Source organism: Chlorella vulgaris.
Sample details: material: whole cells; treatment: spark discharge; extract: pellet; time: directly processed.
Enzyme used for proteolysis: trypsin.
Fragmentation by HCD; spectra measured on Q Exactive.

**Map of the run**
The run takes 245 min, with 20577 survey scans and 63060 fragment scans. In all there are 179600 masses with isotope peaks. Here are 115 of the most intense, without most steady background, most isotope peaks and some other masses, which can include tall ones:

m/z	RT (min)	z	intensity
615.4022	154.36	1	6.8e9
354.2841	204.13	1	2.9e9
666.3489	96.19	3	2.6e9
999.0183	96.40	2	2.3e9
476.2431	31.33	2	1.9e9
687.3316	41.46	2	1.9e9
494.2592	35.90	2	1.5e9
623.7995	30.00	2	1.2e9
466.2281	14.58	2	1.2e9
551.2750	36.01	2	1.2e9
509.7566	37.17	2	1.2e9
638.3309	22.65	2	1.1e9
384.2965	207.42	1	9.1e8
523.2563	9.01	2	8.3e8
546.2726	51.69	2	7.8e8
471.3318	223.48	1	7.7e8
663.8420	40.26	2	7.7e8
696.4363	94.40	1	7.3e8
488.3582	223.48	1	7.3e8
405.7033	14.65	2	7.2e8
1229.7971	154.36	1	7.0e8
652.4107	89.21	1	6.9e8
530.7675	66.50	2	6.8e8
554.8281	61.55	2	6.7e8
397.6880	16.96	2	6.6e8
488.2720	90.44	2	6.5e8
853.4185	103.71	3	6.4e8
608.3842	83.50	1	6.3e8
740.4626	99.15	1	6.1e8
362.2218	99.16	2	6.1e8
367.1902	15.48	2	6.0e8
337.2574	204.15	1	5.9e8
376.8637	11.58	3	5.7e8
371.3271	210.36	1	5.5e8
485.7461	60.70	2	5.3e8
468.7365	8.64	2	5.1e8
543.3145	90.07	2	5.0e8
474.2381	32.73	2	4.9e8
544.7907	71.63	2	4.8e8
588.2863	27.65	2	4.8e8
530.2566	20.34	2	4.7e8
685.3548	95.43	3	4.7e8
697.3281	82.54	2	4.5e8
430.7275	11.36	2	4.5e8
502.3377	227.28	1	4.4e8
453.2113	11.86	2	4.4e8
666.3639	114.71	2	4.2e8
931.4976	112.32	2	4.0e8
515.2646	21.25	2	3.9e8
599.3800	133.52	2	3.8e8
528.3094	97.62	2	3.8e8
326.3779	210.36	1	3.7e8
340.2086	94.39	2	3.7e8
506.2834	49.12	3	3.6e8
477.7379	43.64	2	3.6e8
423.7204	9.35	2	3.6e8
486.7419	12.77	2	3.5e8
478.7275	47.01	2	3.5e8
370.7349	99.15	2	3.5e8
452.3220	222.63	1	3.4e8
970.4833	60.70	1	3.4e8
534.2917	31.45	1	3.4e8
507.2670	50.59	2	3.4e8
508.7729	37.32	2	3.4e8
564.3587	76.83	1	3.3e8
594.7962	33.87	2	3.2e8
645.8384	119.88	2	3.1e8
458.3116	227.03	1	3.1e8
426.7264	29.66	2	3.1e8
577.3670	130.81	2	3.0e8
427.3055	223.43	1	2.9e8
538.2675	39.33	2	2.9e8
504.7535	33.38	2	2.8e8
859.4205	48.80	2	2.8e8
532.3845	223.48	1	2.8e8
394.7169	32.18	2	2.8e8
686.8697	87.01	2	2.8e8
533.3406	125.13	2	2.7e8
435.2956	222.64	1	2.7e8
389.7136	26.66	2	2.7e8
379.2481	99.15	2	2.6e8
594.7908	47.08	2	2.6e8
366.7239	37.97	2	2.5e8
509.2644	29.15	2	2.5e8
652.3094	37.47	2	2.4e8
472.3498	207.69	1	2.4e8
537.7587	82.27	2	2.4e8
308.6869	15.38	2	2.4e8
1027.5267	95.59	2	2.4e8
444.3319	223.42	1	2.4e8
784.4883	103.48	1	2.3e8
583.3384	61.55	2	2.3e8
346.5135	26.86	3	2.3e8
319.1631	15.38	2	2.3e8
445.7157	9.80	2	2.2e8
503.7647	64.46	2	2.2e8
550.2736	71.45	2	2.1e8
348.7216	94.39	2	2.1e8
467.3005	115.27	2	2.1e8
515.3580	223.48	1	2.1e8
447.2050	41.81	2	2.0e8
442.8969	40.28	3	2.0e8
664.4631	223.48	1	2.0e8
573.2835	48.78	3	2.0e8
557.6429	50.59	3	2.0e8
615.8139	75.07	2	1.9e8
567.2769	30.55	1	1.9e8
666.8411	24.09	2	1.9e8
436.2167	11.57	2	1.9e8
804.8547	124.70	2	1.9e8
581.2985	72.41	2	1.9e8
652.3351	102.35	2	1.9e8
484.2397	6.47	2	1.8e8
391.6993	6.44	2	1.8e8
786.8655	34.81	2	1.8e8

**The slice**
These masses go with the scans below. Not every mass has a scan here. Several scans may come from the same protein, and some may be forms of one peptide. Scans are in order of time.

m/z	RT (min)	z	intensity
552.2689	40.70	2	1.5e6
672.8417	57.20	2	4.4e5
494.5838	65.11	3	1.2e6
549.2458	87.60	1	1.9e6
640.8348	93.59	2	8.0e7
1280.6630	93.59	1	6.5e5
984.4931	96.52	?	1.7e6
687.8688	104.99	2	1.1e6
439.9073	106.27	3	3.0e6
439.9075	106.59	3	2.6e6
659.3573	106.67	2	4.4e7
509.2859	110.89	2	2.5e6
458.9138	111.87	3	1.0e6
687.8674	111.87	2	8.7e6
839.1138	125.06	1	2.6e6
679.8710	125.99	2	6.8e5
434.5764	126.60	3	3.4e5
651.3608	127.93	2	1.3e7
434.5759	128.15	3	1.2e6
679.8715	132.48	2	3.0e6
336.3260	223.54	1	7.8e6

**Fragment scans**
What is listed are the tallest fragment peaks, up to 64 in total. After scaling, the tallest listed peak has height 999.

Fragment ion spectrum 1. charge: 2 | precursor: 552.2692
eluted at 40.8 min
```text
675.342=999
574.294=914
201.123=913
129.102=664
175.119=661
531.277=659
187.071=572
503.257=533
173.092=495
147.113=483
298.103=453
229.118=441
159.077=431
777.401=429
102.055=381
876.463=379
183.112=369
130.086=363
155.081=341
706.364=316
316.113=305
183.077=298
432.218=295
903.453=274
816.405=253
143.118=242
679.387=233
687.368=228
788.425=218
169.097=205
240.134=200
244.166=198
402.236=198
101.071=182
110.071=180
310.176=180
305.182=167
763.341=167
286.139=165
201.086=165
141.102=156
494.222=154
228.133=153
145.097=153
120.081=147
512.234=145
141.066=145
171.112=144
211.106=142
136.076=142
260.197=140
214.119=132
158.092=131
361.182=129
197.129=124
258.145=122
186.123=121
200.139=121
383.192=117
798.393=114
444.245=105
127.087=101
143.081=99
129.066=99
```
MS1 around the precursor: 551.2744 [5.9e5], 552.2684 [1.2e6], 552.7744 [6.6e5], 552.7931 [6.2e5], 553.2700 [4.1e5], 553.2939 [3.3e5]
Top hit: EADLTAAAADR - very high, 99%
From: Uncharacterized protein (D9Q98_005558, A0A9D4TM70)
Peaks accounted for:
- y7, 675.342
- y6, 574.294
- y1, 175.119
- y5, 503.257
- a2, 173.092
- b3-H2O, 298.103
- a1, 102.055
- b3, 316.113
- b2-H2O, 183.077
- y4, 432.218
- y9, 903.453
- y8, 788.425
- b2, 201.086
- b5-H2O, 512.234
- AAA internal, 214.119
- y1-NH3, 158.092
- y3, 361.182

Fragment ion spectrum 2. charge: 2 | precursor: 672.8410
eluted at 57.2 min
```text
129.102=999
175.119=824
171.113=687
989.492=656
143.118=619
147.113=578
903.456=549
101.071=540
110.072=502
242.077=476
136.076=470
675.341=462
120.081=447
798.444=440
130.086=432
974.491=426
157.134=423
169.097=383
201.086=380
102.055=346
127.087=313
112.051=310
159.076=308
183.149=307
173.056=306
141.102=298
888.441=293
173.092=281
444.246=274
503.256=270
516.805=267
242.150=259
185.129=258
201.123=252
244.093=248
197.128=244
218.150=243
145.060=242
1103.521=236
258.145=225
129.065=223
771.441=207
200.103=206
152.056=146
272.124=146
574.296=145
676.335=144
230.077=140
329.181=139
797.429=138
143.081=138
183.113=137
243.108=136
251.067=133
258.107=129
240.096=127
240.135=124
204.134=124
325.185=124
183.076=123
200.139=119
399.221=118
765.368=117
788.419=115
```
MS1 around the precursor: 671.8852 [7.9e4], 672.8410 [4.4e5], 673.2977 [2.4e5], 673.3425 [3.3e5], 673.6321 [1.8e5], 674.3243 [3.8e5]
Compared with scan 1, the neutral mass is about 241.14 Da heavier. The peaks in common include scan 1's y1, y5, y6, y7, y8 and y9.
Top hit: VAAEADLTAAAADR - very high, 99%
From: Uncharacterized protein (D9Q98_005558, A0A9D4TM70)
Peaks accounted for:
- y1, 175.119
- b2, 171.113
- a2, 143.118
- y9, 903.456
- y7, 675.341
- y10, 974.491
- E immonium, 102.055
- y5, 503.256
- b3, 242.150
- y11, 1103.521
- AAE internal, 272.124
- y6, 574.296
- AAD internal, 258.107
- y8, 788.419

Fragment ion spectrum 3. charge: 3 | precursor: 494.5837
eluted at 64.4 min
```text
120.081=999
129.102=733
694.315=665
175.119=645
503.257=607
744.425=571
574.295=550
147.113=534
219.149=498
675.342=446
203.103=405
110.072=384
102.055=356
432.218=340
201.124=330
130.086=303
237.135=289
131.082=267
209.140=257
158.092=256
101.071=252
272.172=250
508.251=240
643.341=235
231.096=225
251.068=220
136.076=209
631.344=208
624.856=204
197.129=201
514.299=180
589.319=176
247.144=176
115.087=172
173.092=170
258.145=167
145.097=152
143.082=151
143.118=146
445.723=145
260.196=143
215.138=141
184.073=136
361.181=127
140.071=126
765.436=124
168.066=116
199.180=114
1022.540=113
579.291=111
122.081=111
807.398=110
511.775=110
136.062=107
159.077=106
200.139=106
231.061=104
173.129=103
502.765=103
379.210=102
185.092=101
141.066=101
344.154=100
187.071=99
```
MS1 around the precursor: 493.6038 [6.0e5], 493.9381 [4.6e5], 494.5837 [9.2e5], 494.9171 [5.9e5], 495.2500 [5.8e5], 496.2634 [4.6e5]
Compared with scan 2, the neutral mass is about 137.06 Da heavier. Shared peaks include that scan's y1, y5, y6 and y7. Moved by the same mass: that scan's b3 to 379.210 (b4 here).
Top hit: HVAAEADLTAAAADR - very high, 99%
From: Uncharacterized protein (D9Q98_005558, A0A9D4TM70)
Peaks accounted for:
- b7, 694.315
- y1, 175.119
- y5, 503.257
- y6, 574.295
- y7, 675.342
- H immonium, 110.072
- E immonium, 102.055
- y4, 432.218
- b2, 237.135
- a2, 209.140
- y1-NH3, 158.092
- b5, 508.251
- b9-H2O(2+), 445.723
- y3, 361.181
- b6, 579.291
- b8, 807.398
- b4, 379.210
- y3-NH3, 344.154

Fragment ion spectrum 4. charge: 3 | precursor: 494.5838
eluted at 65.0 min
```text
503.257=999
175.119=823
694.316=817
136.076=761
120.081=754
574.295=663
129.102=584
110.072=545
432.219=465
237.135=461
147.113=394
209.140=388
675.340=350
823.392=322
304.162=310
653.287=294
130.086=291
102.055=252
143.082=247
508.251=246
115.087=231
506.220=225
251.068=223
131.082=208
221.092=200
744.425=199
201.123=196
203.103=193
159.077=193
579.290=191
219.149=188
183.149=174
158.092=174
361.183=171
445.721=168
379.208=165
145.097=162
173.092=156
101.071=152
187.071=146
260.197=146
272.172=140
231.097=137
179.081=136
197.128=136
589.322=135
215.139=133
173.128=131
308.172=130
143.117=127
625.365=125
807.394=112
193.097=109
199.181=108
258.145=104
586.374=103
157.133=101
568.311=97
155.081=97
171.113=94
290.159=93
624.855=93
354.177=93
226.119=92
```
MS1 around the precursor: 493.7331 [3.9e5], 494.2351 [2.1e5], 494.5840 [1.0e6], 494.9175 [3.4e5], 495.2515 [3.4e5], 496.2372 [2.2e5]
The same precursor as scan 3. The peaks in common include that scan's b7, b8, y1, y3, y4, y5, y6 and y7.
Top hit: HVAAEADLTAAAADR - very high, 99%
From: Uncharacterized protein (D9Q98_005558, A0A9D4TM70)
Peaks accounted for:
- y5, 503.257
- y1, 175.119
- b7, 694.316
- y6, 574.295
- H immonium, 110.072
- y4, 432.219
- b2, 237.135
- a2, 209.140
- y7, 675.340
- E immonium, 102.055
- AA internal, 143.082
- b5, 508.251
- AA-CO internal, 115.087
- AD-CO internal, 159.077
- b6, 579.290
- y1-NH3, 158.092
- y3, 361.183
- b9-H2O(2+), 445.721
- b4, 379.208
- TA-CO internal, 145.097
- TA internal, 173.092
- AD internal, 187.071
- LT-H2O internal, 197.128
- LT internal, 215.139
- b3, 308.172
- VA-CO internal, 143.117
- b8, 807.394
- TA-H2O internal, 155.081
- VA internal, 171.113
- b3-H2O, 290.159

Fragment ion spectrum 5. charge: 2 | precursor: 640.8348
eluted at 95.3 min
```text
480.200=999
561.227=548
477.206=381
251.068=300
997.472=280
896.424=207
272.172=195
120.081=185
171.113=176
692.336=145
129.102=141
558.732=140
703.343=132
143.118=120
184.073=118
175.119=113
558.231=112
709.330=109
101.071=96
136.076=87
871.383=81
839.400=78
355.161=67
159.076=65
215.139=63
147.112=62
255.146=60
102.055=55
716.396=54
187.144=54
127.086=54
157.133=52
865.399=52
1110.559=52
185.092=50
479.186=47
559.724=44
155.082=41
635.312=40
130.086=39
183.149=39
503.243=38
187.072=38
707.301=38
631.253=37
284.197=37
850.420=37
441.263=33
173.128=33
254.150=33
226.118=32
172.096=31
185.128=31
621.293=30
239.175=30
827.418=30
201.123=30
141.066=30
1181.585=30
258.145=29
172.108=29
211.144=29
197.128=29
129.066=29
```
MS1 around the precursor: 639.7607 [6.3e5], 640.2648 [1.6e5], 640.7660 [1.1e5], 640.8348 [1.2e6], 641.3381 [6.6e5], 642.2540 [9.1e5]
Top hit: VAITGFGSFEPR - very high, 99%
From: Uncharacterized protein (D9Q98_005558, A0A9D4TM70)
Peaks accounted for:
- y9, 997.472
- y8, 896.424
- y2, 272.172
- F immonium, 120.081
- b2, 171.113
- y6, 692.336
- a2, 143.118
- y1, 175.119
- y7, 839.400
- y2-NH3, 255.146
- E immonium, 102.055
- y10, 1110.559
- y5, 635.312
- b3, 284.197
- y11, 1181.585

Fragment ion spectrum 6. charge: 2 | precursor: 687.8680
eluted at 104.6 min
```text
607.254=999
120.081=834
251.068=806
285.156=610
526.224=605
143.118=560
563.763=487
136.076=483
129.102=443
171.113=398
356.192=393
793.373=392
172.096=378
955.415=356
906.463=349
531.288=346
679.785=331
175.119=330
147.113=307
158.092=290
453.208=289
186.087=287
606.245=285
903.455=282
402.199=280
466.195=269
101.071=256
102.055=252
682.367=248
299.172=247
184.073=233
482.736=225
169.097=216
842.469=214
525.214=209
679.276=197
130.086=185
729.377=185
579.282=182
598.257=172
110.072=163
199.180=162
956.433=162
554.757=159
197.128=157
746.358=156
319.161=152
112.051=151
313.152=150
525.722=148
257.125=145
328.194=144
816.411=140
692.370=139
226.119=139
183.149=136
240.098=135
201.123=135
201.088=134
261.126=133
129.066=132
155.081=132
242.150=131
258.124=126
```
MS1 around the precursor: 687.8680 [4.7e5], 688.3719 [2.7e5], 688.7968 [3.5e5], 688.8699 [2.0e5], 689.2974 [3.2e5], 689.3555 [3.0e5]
Top hit: AVNALLDVIM[Oxidation]D[Carbamidomethyl]K - moderate, 75%
From: Uncharacterized protein (D9Q98_005558, A0A9D4TM70), if the peptide is right
Peaks accounted for:
- b3, 285.156
- a2, 143.118
- y1-H2O, 129.102
- b2, 171.113
- b4, 356.192
- y6, 793.373
- y7, 906.463
- y1, 147.113
- y3-CH4SO, 402.199
- y3, 466.195
- NAL internal, 299.172
- y1-NH3, 130.086
- y6-CH4SO, 729.377
- y4, 579.282
- y2, 319.161

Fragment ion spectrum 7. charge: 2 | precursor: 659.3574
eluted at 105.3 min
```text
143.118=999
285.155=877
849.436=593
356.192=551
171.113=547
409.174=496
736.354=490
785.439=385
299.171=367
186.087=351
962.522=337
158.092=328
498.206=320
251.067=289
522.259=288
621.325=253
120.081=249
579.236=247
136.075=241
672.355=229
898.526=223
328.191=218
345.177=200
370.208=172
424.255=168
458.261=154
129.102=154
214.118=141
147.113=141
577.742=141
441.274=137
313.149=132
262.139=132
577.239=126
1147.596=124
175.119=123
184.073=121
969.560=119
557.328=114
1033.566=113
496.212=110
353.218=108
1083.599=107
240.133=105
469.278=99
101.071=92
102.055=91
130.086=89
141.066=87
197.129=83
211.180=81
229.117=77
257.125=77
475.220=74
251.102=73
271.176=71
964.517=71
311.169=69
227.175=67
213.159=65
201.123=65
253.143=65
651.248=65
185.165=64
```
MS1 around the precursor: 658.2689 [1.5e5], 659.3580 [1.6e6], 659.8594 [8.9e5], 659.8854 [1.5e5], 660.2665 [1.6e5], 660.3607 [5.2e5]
Top hit: AVNALLDVIM[Oxidation]DK - very high, 99%
From: Uncharacterized protein (D9Q98_005558, A0A9D4TM70)
Peaks accounted for:
- a2, 143.118
- b3, 285.155
- y7, 849.436
- b4, 356.192
- b2, 171.113
- y3, 409.174
- y6, 736.354
- y7-CH4SO, 785.439
- NAL internal, 299.171
- NA internal, 186.087
- y8, 962.522
- NA-CO internal, 158.092
- y4, 522.259
- y5, 621.325
- y6-CH4SO, 672.355
- y8-CH4SO, 898.526
- y3-CH4SO, 345.177
- y4-CH4SO, 458.261
- y1-H2O, 129.102
- VN internal, 214.118
- y1, 147.113
- y2, 262.139
- y10, 1147.596
- y9-CH4SO, 969.560
- y5-CH4SO, 557.328
- y9, 1033.566
- y10-CH4SO, 1083.599
- b5, 469.278
- y1-NH3, 130.086
- LD internal, 229.117
- DVIM[Oxidation] internal, 475.220
- LL internal, 227.175
- VI internal, 213.159
- LD-CO internal, 201.123
- VI-CO internal, 185.165

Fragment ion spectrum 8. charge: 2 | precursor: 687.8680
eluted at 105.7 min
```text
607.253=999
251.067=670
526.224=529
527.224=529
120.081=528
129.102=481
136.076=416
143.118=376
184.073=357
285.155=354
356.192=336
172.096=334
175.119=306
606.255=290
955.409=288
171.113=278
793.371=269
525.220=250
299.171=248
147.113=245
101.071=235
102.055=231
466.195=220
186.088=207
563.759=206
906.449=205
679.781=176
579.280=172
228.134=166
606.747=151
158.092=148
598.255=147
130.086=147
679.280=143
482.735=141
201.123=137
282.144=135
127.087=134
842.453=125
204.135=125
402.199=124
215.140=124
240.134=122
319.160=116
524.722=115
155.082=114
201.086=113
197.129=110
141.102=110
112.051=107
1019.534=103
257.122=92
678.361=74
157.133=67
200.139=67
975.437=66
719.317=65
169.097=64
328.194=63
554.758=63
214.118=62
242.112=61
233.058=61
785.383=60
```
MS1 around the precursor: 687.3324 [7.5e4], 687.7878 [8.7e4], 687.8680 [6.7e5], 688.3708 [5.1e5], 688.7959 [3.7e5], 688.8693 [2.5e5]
Against scan 7, the neutral mass is about 57.02 Da heavier. Shared peaks include that scan's b2, b3, b4 and y1. Shifted by that mass: that scan's y2 to 319.160, y3 to 466.195, y4 to 579.280, y6 to 793.371, y7 to 906.449.
Top hit: AVNALLDVIM[Oxidation]D[Carbamidomethyl]K - moderate, 75%
From: Uncharacterized protein (D9Q98_005558, A0A9D4TM70), if the peptide is right
Peaks accounted for:
- y1-H2O, 129.102
- a2, 143.118
- b3, 285.155
- b4, 356.192
- b2, 171.113
- y6, 793.371
- NAL internal, 299.171
- y1, 147.113
- y3, 466.195
- y7, 906.449
- y4, 579.280
- y1-NH3, 130.086
- y3-CH4SO, 402.199
- y2, 319.160
- y8, 1019.534
- a4, 328.194

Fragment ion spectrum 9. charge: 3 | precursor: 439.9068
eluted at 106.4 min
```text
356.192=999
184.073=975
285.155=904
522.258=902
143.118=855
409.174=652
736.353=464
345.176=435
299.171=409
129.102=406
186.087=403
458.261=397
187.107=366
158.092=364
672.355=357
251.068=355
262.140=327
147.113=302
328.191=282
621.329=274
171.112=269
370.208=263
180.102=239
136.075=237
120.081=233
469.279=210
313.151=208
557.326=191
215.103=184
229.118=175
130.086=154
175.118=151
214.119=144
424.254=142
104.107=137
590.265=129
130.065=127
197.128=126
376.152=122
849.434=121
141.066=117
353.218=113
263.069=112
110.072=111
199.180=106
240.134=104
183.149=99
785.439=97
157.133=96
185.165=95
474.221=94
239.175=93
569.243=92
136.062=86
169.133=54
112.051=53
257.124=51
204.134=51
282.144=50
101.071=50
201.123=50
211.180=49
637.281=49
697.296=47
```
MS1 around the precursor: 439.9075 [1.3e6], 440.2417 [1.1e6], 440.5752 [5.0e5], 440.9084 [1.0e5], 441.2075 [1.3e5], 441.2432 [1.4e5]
Same neutral mass as scan 7, in a different charge state. Shared peaks include scan 7's b5, y1, y2, y3, y4, y5, y6 and y7.
Top hit: AVNALLDVIM[Oxidation]DK - very high, 99%
From: Uncharacterized protein (D9Q98_005558, A0A9D4TM70)
Peaks accounted for:
- b4, 356.192
- b3, 285.155
- y4, 522.258
- a2, 143.118
- y3, 409.174
- y6, 736.353
- y3-CH4SO, 345.176
- NAL internal, 299.171
- y1-H2O, 129.102
- NA internal, 186.087
- y4-CH4SO, 458.261
- DV-CO internal, 187.107
- NA-CO internal, 158.092
- y6-CH4SO, 672.355
- y2, 262.140
- y1, 147.113
- y5, 621.329
- b2, 171.112
- b5, 469.279
- y5-CH4SO, 557.326
- DV internal, 215.103
- LD internal, 229.118
- y1-NH3, 130.086
- VN internal, 214.119
- IM[Oxidation]D internal, 376.152
- y7, 849.434
- M[Oxidation]D internal, 263.069
- y7-CH4SO, 785.439
- LD-CO internal, 201.123

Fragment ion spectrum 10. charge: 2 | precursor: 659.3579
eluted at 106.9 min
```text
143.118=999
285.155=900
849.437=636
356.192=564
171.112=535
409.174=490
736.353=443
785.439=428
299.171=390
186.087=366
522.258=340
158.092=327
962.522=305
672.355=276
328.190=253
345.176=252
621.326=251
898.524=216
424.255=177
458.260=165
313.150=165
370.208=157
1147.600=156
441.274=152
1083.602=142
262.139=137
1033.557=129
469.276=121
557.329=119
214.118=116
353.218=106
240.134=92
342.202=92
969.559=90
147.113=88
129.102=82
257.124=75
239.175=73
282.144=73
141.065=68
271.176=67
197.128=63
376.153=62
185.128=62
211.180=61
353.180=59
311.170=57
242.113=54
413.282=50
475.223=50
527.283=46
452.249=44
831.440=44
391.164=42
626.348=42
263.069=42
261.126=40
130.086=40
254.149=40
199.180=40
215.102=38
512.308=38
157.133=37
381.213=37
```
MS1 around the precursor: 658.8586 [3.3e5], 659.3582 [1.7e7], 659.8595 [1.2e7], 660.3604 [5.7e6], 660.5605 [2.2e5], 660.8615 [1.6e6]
Same precursor as scan 7, but 2 min later. Shared peaks include that scan's y3, y4, y5, y6, y7, y8, y9 and y10.
Top hit: AVNALLDVIM[Oxidation]DK - very high, 99%
From: Uncharacterized protein (D9Q98_005558, A0A9D4TM70)
Peaks accounted for:
- a2, 143.118
- b3, 285.155
- y7, 849.437
- b4, 356.192
- b2, 171.112
- y3, 409.174
- y6, 736.353
- y7-CH4SO, 785.439
- NAL internal, 299.171
- NA internal, 186.087
- y4, 522.258
- NA-CO internal, 158.092
- y8, 962.522
- y6-CH4SO, 672.355
- y3-CH4SO, 345.176
- y5, 621.326
- y8-CH4SO, 898.524
- y4-CH4SO, 458.260
- y10, 1147.600
- y10-CH4SO, 1083.602
- y2, 262.139
- y9, 1033.557
- b5, 469.276
- y5-CH4SO, 557.329
- VN internal, 214.118
- LLD internal, 342.202
- y9-CH4SO, 969.559
- y1, 147.113
- y1-H2O, 129.102
- IM[Oxidation]D internal, 376.153
- AL internal, 185.128
- DVIM[Oxidation] internal, 475.223
- b5-NH3, 452.249
- y3-H2O, 391.164
- M[Oxidation]D internal, 263.069
- IM[Oxidation] internal, 261.126
- y1-NH3, 130.086
- DV internal, 215.102
- AL-CO internal, 157.133

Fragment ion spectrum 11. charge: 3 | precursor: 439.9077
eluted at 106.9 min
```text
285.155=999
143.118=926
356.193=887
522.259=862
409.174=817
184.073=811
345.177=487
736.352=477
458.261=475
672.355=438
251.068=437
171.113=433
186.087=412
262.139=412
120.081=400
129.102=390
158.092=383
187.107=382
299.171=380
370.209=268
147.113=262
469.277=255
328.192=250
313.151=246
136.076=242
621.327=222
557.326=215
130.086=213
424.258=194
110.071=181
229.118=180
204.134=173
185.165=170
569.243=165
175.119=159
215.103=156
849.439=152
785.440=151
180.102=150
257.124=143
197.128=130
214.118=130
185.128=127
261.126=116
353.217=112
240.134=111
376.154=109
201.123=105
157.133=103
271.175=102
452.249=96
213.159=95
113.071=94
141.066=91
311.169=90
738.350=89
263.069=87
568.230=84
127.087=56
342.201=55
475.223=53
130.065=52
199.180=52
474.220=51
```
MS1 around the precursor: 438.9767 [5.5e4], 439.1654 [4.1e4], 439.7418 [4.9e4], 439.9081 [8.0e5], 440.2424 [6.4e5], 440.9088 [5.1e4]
The same neutral mass as scan 10, in a different charge state and at about the same time. Shared peaks include scan 10's b5, y1, y2, y3, y4, y5, y6 and y7.
Top hit: AVNALLDVIM[Oxidation]DK - very high, 99%
From: Uncharacterized protein (D9Q98_005558, A0A9D4TM70)
Peaks accounted for:
- b3, 285.155
- a2, 143.118
- b4, 356.193
- y4, 522.259
- y3, 409.174
- y3-CH4SO, 345.177
- y6, 736.352
- y4-CH4SO, 458.261
- y6-CH4SO, 672.355
- b2, 171.113
- NA internal, 186.087
- y2, 262.139
- y1-H2O, 129.102
- NA-CO internal, 158.092
- DV-CO internal, 187.107
- NAL internal, 299.171
- y1, 147.113
- b5, 469.277
- y5, 621.327
- y5-CH4SO, 557.326
- y1-NH3, 130.086
- LD internal, 229.118
- VI-CO internal, 185.165
- DV internal, 215.103
- y7, 849.439
- y7-CH4SO, 785.440
- VN internal, 214.118
- AL internal, 185.128
- IM[Oxidation] internal, 261.126
- IM[Oxidation]D internal, 376.154
- LD-CO internal, 201.123
- AL-CO internal, 157.133
- b5-NH3, 452.249
- VI internal, 213.159
- y5(2+), 311.169
- M[Oxidation]D internal, 263.069
- LLD internal, 342.201
- DVIM[Oxidation] internal, 475.223

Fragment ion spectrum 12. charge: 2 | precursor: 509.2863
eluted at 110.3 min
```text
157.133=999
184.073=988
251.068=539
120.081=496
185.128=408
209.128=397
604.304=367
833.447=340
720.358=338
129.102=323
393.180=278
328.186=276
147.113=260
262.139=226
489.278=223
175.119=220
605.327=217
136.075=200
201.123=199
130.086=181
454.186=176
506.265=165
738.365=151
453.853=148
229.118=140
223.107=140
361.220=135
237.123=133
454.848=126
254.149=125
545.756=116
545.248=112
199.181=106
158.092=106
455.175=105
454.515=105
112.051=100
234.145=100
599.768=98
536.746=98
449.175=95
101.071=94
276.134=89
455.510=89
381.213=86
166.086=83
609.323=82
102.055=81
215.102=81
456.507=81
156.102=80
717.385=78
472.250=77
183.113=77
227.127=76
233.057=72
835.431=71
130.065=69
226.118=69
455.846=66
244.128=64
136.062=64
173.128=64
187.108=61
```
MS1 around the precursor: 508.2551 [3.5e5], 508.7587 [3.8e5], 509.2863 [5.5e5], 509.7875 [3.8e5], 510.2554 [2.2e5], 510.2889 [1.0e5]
Top hit: ALLDVIMDK - very high, 99%
From: Uncharacterized protein (D9Q98_005558, A0A9D4TM70)
Peaks accounted for:
- a2, 157.133
- b2, 185.128
- y7, 833.447
- y6, 720.358
- y1-H2O, 129.102
- y3, 393.180
- LDV internal, 328.186
- y1, 147.113
- y2, 262.139
- y5, 605.327
- y1-NH3, 130.086
- y4, 506.265
- y2-H2O, 244.128

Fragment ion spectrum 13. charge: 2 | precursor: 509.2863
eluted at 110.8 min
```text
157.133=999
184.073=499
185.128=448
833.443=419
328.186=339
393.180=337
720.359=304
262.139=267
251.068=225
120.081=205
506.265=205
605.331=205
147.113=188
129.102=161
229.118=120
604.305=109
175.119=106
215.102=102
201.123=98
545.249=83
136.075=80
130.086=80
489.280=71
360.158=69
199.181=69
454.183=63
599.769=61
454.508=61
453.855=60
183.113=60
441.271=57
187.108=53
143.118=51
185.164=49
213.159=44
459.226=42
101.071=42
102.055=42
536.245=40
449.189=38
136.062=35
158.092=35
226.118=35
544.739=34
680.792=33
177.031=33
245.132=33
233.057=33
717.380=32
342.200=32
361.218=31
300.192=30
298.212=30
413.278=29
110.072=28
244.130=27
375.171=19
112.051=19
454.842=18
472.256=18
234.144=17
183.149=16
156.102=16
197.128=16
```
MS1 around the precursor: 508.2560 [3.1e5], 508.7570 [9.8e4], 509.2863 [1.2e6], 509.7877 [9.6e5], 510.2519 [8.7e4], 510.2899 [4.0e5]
Same precursor as scan 12. Recurring here: scan 12's b2, y1, y2, y3, y4, y5, y6 and y7.
Top hit: ALLDVIMDK - very high, 99%
From: Uncharacterized protein (D9Q98_005558, A0A9D4TM70)
Peaks accounted for:
- a2, 157.133
- b2, 185.128
- y7, 833.443
- LDV internal, 328.186
- y3, 393.180
- y6, 720.359
- y2, 262.139
- y4, 506.265
- y5, 605.331
- y1, 147.113
- y1-H2O, 129.102
- LD internal, 229.118
- DV internal, 215.102
- LD-CO internal, 201.123
- y1-NH3, 130.086
- IMD internal, 360.158
- LLDV internal, 441.271
- DV-CO internal, 187.108
- VI-CO internal, 185.164
- VI internal, 213.159
- DVIM internal, 459.226
- IM internal, 245.132
- LLD internal, 342.200
- b3, 298.212
- y2-H2O, 244.130
- y3-H2O, 375.171

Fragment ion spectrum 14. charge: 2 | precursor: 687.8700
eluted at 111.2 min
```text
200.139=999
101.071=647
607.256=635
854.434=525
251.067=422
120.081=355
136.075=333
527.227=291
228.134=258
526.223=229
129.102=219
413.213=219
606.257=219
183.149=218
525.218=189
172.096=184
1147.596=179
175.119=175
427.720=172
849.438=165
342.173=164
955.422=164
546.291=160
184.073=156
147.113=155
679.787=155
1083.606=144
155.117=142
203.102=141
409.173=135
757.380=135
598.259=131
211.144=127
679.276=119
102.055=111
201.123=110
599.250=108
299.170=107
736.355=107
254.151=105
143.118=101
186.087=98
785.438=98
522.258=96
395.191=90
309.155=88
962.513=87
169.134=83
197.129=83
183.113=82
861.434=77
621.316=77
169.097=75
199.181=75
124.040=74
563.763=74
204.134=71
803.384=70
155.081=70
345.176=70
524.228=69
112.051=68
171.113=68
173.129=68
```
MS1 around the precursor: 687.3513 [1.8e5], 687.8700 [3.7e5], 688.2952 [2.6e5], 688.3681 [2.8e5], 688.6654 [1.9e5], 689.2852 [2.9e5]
Against scan 11, this peptide measures about 57.02 Da heavier. Recurring here: scan 11's y1, y3, y4, y5, y6 and y7. Moved by the same mass: that scan's b2 to 228.134, b3 to 342.173, b4 to 413.213.
Top hit: [Carbamidomethyl]-AVNALLDVIM[Oxidation]DK - moderate, 70%
From: Uncharacterized protein (D9Q98_005558, A0A9D4TM70), if the peptide is right
Peaks accounted for:
- a2, 200.139
- a1, 101.071
- b2, 228.134
- y1-H2O, 129.102
- b4, 413.213
- y10, 1147.596
- y7, 849.438
- b3, 342.173
- y1, 147.113
- y10-CH4SO, 1083.606
- y3, 409.173
- NAL internal, 299.170
- y6, 736.355
- y7-CH4SO, 785.438
- y4, 522.258
- y8, 962.513
- y5, 621.316
- y3-CH4SO, 345.176

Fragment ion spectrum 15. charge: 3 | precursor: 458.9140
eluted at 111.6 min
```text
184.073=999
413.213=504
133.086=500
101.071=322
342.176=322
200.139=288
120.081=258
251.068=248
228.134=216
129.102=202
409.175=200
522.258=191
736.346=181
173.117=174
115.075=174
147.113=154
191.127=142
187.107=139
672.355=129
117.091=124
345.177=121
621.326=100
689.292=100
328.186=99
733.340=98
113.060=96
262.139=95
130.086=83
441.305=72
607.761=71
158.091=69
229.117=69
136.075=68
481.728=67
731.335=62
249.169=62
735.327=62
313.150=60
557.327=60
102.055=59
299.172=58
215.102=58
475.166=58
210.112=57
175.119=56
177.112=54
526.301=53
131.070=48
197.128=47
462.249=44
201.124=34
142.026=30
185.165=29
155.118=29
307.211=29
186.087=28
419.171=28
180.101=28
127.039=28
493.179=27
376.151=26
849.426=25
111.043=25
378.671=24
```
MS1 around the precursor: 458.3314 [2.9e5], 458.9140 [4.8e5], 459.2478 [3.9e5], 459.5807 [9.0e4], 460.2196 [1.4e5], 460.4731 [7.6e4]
Relative to scan 11, this peptide measures about 57.02 Da heavier. Shared peaks include scan 11's y1, y2, y3, y4, y5 and y6. Moved by the same mass: that scan's b2 to 228.134, b3 to 342.176, b4 to 413.213, b5 to 526.301.
Top hit: [Carbamidomethyl]-AVNALLDVIM[Oxidation]DK - moderate, 75%
From: Uncharacterized protein (D9Q98_005558, A0A9D4TM70), if the peptide is right
Peaks accounted for:
- b4, 413.213
- a1, 101.071
- b3, 342.176
- a2, 200.139
- b2, 228.134
- y1-H2O, 129.102
- y3, 409.175
- y4, 522.258
- y6, 736.346
- y1, 147.113
- y6-CH4SO, 672.355
- y3-CH4SO, 345.177
- y5, 621.326
- LDV internal, 328.186
- y2, 262.139
- y1-NH3, 130.086
- y5-CH4SO, 557.327
- NAL internal, 299.172
- b5, 526.301
- IM[Oxidation]D internal, 376.151

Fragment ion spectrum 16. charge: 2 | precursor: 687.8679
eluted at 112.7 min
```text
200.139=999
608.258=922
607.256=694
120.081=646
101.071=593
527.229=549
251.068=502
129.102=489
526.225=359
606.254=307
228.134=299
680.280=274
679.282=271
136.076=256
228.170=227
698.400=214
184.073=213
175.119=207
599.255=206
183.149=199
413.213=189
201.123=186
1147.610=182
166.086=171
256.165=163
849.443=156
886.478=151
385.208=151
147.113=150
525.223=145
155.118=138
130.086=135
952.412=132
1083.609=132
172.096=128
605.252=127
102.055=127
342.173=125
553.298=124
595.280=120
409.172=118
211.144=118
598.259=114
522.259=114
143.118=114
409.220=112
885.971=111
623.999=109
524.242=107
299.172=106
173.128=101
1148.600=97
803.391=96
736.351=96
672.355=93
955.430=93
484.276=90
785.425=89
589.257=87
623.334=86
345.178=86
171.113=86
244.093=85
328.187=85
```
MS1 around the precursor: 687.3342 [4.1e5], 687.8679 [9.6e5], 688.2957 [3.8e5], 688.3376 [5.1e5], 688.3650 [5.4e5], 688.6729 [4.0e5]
Against scan 11, the neutral mass is about 57.02 Da heavier. Shared peaks include that scan's y1, y3, y4, y6 and y7. Moved by the same mass: scan 11's b2 to 228.134, b3 to 342.173, b4 to 413.213.
Top hit: [Carbamidomethyl]-AVNALLDVIM[Oxidation]DK - moderate, 70%
From: Uncharacterized protein (D9Q98_005558, A0A9D4TM70), if the peptide is right
Peaks accounted for:
- a2, 200.139
- a1, 101.071
- y1-H2O, 129.102
- b2, 228.134
- b4, 413.213
- y10, 1147.610
- y7, 849.443
- y1, 147.113
- y1-NH3, 130.086
- y10-CH4SO, 1083.609
- b3, 342.173
- y3, 409.172
- y4, 522.259
- NAL internal, 299.172
- y6, 736.351
- y6-CH4SO, 672.355
- y3-CH4SO, 345.178
- LDV internal, 328.187

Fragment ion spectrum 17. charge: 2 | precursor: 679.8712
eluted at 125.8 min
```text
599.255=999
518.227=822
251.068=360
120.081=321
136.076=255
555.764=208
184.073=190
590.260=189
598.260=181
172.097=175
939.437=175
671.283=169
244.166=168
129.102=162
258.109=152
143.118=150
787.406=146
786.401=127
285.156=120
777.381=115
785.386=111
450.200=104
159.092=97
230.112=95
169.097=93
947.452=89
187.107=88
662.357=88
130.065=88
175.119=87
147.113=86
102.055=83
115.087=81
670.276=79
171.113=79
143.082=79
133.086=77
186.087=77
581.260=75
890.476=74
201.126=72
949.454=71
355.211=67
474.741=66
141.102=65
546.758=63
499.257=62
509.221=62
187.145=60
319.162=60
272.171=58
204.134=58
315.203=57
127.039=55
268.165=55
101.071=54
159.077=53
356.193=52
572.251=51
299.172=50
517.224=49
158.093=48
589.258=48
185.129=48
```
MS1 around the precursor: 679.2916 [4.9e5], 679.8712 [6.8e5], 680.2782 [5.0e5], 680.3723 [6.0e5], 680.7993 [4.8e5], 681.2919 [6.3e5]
Top hit: AVNALLDVIMD[Carbamidomethyl]K - very low, 35%
From: Uncharacterized protein (D9Q98_005558, A0A9D4TM70), if the peptide is right
Peaks accounted for:
- y1-H2O, 129.102
- a2, 143.118
- b3, 285.156
- y6, 777.381
- y3, 450.200
- y5, 662.357
- y1, 147.113
- b2, 171.113
- y2, 319.162
- b4, 356.193

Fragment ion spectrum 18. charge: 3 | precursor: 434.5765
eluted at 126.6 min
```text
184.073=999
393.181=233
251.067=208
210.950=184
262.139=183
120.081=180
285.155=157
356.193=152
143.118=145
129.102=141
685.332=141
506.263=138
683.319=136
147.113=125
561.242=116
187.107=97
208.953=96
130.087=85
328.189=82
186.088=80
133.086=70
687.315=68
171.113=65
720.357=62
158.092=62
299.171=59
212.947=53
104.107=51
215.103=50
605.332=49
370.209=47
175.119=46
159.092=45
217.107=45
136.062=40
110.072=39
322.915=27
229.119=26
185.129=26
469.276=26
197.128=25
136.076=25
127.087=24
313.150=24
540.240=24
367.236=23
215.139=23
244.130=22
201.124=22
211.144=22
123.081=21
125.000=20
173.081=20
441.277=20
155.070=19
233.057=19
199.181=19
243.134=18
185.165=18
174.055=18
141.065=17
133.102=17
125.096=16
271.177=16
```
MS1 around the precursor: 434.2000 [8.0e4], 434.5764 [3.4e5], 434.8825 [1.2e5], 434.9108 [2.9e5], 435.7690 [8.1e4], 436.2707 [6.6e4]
Relative to scan 9, this peptide measures about 15.99 Da lighter. Shared peaks include that scan's b2, b3, b4, b5, y1 and y2. Shifted by that mass: that scan's y3 to 393.181, y4 to 506.263, y5 to 605.332, y6 to 720.357.
Top hit: AVNALLDVIMDK - very high, 99%
From: Uncharacterized protein (D9Q98_005558, A0A9D4TM70)
Peaks accounted for:
- y3, 393.181
- y2, 262.139
- b3, 285.155
- b4, 356.193
- a2, 143.118
- y1-H2O, 129.102
- y4, 506.263
- y1, 147.113
- y1-NH3, 130.087
- LDV internal, 328.189
- b2, 171.113
- y6, 720.357
- NAL internal, 299.171
- y5, 605.332
- b5, 469.276
- y2-H2O, 244.130

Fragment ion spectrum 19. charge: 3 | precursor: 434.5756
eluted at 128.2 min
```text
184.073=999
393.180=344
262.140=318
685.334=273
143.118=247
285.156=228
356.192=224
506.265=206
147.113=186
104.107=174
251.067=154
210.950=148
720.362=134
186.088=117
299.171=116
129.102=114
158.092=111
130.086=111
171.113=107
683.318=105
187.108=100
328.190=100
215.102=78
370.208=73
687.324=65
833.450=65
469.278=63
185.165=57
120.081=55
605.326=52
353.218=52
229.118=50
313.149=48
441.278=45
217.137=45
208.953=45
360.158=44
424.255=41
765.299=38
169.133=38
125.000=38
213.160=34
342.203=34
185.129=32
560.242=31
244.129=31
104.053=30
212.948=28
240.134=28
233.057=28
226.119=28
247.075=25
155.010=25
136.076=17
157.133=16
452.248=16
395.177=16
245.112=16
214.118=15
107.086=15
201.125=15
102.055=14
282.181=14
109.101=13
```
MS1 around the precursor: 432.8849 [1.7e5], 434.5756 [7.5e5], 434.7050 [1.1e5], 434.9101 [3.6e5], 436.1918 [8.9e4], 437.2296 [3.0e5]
Same precursor as scan 18, but 2 min later. The peaks in common include scan 18's b4, b5, y1, y2, y3, y4, y5 and y6.
Top hit: AVNALLDVIMDK - very high, 99%
From: Uncharacterized protein (D9Q98_005558, A0A9D4TM70)
Peaks accounted for:
- y3, 393.180
- y2, 262.140
- a2, 143.118
- b3, 285.156
- b4, 356.192
- y4, 506.265
- y1, 147.113
- y6, 720.362
- NAL internal, 299.171
- y1-H2O, 129.102
- y1-NH3, 130.086
- b2, 171.113
- LDV internal, 328.190
- y7, 833.450
- b5, 469.278
- y5, 605.326
- IMD internal, 360.158
- LLD internal, 342.203
- y2-H2O, 244.129
- M immonium, 104.053
- b5-NH3, 452.248
- y2-NH3, 245.112

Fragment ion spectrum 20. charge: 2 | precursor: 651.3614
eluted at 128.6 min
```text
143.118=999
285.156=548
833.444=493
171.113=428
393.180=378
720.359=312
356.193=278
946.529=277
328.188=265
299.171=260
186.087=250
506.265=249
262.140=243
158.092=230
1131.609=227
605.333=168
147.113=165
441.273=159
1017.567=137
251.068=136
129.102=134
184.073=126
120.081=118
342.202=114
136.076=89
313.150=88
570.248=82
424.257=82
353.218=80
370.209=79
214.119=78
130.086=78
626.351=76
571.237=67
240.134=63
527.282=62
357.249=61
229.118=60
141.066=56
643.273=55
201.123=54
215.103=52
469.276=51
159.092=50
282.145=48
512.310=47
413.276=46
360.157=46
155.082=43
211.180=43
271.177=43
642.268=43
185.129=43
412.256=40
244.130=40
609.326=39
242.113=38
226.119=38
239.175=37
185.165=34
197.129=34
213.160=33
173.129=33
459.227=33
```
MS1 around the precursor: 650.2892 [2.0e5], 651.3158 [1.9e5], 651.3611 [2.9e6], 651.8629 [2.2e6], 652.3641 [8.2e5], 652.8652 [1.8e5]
Same neutral mass as scan 18, at another charge, but 2 min later. Shared peaks include scan 18's b4, b5, y1, y2, y3, y4, y5 and y6.
Top hit: AVNALLDVIMDK - very high, 99%
From: Uncharacterized protein (D9Q98_005558, A0A9D4TM70)
Peaks accounted for:
- a2, 143.118
- b3, 285.156
- y7, 833.444
- b2, 171.113
- y3, 393.180
- y6, 720.359
- b4, 356.193
- y8, 946.529
- LDV internal, 328.188
- NAL internal, 299.171
- NA internal, 186.087
- y4, 506.265
- y2, 262.140
- NA-CO internal, 158.092
- y10, 1131.609
- y5, 605.333
- y1, 147.113
- LLDV internal, 441.273
- y9, 1017.567
- y1-H2O, 129.102
- LLD internal, 342.202
- VN internal, 214.119
- y1-NH3, 130.086
- LD internal, 229.118
- LD-CO internal, 201.123
- DV internal, 215.103
- b5, 469.276
- IMD internal, 360.157
- AL internal, 185.129
- NALL internal, 412.256
- y2-H2O, 244.130
- VI-CO internal, 185.165
- VI internal, 213.160
- DVIM internal, 459.227

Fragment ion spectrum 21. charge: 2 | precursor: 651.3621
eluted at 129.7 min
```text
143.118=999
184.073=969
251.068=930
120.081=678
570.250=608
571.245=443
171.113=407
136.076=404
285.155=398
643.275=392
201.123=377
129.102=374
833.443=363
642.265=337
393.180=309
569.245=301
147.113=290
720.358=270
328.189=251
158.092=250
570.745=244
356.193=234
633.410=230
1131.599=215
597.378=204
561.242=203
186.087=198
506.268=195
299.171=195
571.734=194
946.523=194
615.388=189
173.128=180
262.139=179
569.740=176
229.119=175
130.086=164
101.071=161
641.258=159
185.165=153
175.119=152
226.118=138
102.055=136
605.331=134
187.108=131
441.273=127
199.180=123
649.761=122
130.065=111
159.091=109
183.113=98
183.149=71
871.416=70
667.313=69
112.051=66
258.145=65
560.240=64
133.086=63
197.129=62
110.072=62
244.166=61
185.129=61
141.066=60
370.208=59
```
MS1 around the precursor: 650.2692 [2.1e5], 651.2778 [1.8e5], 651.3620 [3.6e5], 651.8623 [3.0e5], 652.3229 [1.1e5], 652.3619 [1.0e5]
The same precursor as scan 20. Recurring here: that scan's y2, y3, y4, y5, y6, y7, y8 and y10.
Top hit: AVNALLDVIMDK - very high, 99%
From: Uncharacterized protein (D9Q98_005558, A0A9D4TM70)
Peaks accounted for:
- a2, 143.118
- b2, 171.113
- b3, 285.155
- y1-H2O, 129.102
- y7, 833.443
- y3, 393.180
- y1, 147.113
- y6, 720.358
- LDV internal, 328.189
- b4, 356.193
- y10, 1131.599
- y4, 506.268
- NAL internal, 299.171
- y8, 946.523
- y2, 262.139
- y1-NH3, 130.086
- y5, 605.331
- LLDV internal, 441.273

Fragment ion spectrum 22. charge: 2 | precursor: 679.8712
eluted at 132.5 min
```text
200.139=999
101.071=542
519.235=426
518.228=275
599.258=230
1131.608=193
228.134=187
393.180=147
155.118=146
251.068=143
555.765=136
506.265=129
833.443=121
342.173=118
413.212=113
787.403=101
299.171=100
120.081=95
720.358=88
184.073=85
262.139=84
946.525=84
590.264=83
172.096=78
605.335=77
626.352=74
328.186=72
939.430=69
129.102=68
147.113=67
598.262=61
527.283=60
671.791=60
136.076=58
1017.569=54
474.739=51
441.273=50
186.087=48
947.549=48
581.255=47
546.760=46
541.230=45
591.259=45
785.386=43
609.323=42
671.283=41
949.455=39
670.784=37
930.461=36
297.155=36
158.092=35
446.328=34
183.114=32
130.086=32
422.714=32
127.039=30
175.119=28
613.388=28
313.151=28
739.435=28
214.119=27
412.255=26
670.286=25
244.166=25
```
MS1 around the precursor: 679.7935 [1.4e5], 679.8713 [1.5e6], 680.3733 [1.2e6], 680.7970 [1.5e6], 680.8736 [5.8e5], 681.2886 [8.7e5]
Against scan 21, this peptide measures about 57.02 Da heavier. The peaks in common include that scan's y2, y3, y4, y5, y6, y7, y8 and y10. Shifted by that mass: scan 21's b2 to 228.134, b3 to 342.173, b4 to 413.212.
Top hit: [Carbamidomethyl]-AVNALLDVIMDK - moderate, 70%
From: Uncharacterized protein (D9Q98_005558, A0A9D4TM70), if the peptide is right
Peaks accounted for:
- a2, 200.139
- a1, 101.071
- y10, 1131.608
- b2, 228.134
- y3, 393.180
- y4, 506.265
- y7, 833.443
- b3, 342.173
- b4, 413.212
- NAL internal, 299.171
- y6, 720.358
- y2, 262.139
- y8, 946.525
- y5, 605.335
- LDV internal, 328.186
- y1-H2O, 129.102
- y1, 147.113
- y9, 1017.569
- LLDV internal, 441.273
- NA internal, 186.087
- NA-CO internal, 158.092
- y1-NH3, 130.086
- VN internal, 214.119
- NALL internal, 412.255

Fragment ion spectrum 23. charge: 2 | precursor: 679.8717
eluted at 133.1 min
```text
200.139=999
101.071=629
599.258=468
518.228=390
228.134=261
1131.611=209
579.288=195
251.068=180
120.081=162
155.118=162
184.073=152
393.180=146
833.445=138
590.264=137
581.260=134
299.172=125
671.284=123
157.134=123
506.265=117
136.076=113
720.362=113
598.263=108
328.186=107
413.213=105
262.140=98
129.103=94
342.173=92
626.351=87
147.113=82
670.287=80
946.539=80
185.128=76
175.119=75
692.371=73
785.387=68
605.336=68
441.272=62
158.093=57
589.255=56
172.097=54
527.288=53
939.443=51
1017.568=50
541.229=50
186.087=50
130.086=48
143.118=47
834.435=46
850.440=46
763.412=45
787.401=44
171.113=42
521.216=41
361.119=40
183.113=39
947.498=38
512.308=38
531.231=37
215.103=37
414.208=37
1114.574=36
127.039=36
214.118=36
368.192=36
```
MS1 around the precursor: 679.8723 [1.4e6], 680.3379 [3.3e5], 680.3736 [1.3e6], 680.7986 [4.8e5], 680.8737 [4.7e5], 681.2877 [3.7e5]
Relative to scan 21, the neutral mass is about 57.02 Da heavier. Shared peaks include scan 21's y2, y3, y4, y5, y6, y7, y8 and y10. Shifted by that mass: that scan's b2 to 228.134, b3 to 342.173, b4 to 413.213.
Top hit: [Carbamidomethyl]-AVNALLDVIMDK - moderate, 65%
From: Uncharacterized protein (D9Q98_005558, A0A9D4TM70), if the peptide is right
Peaks accounted for:
- a2, 200.139
- a1, 101.071
- b2, 228.134
- y10, 1131.611
- y3, 393.180
- y7, 833.445
- NAL internal, 299.172
- AL-CO internal, 157.134
- y4, 506.265
- y6, 720.362
- LDV internal, 328.186
- b4, 413.213
- y2, 262.140
- y1-H2O, 129.103
- b3, 342.173
- y1, 147.113
- y8, 946.539
- AL internal, 185.128
- y5, 605.336
- LLDV internal, 441.272
- NA-CO internal, 158.093
- y9, 1017.568
- NA internal, 186.087
- y1-NH3, 130.086
- DV internal, 215.103
- y10-NH3, 1114.574
- VN internal, 214.118

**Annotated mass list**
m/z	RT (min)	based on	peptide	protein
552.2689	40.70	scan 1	EADLTAAAADR	Uncharacterized protein (A0A9D4TM70)
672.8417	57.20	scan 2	VAAEADLTAAAADR	Uncharacterized protein (A0A9D4TM70)
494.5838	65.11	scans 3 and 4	HVAAEADLTAAAADR	Uncharacterized protein (A0A9D4TM70)
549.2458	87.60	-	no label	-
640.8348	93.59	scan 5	VAITGFGSFEPR	Uncharacterized protein (A0A9D4TM70)
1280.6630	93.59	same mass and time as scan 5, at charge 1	VAITGFGSFEPR	Uncharacterized protein (A0A9D4TM70)
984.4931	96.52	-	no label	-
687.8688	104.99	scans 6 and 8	AVNALLDVIM[Oxidation]D[Carbamidomethyl]K (uncertain)	Uncharacterized protein (A0A9D4TM70), if the peptide is right
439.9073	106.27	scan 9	AVNALLDVIM[Oxidation]DK	Uncharacterized protein (A0A9D4TM70)
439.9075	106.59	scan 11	AVNALLDVIM[Oxidation]DK	Uncharacterized protein (A0A9D4TM70)
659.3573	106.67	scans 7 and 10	AVNALLDVIM[Oxidation]DK	Uncharacterized protein (A0A9D4TM70)
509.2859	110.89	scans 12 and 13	ALLDVIMDK	Uncharacterized protein (A0A9D4TM70)
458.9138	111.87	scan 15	[Carbamidomethyl]-AVNALLDVIM[Oxidation]DK (uncertain)	Uncharacterized protein (A0A9D4TM70), if the peptide is right
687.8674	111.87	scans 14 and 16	[Carbamidomethyl]-AVNALLDVIM[Oxidation]DK (uncertain)	Uncharacterized protein (A0A9D4TM70), if the peptide is right
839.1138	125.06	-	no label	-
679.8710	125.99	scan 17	AVNALLDVIMD[Carbamidomethyl]K (only a guess)	Uncharacterized protein (A0A9D4TM70), if the peptide is right
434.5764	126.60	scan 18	AVNALLDVIMDK	Uncharacterized protein (A0A9D4TM70)
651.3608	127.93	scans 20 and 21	AVNALLDVIMDK	Uncharacterized protein (A0A9D4TM70)
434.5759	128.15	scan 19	AVNALLDVIMDK	Uncharacterized protein (A0A9D4TM70)
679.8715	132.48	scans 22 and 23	[Carbamidomethyl]-AVNALLDVIMDK (uncertain)	Uncharacterized protein (A0A9D4TM70), if the peptide is right
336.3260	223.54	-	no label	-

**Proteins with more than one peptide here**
- Scans 1, 2, 3, 4, 5, 7, 9, 10, 11, 12, 13, 18, 19, 20 and 21: 6 peptides of Uncharacterized protein (D9Q98_005558, A0A9D4TM70). These scans cover residues 51-77 and 84-95 of its 137 residues. Scans 6, 8, 14, 15, 16, 17, 22 and 23 may belong here too.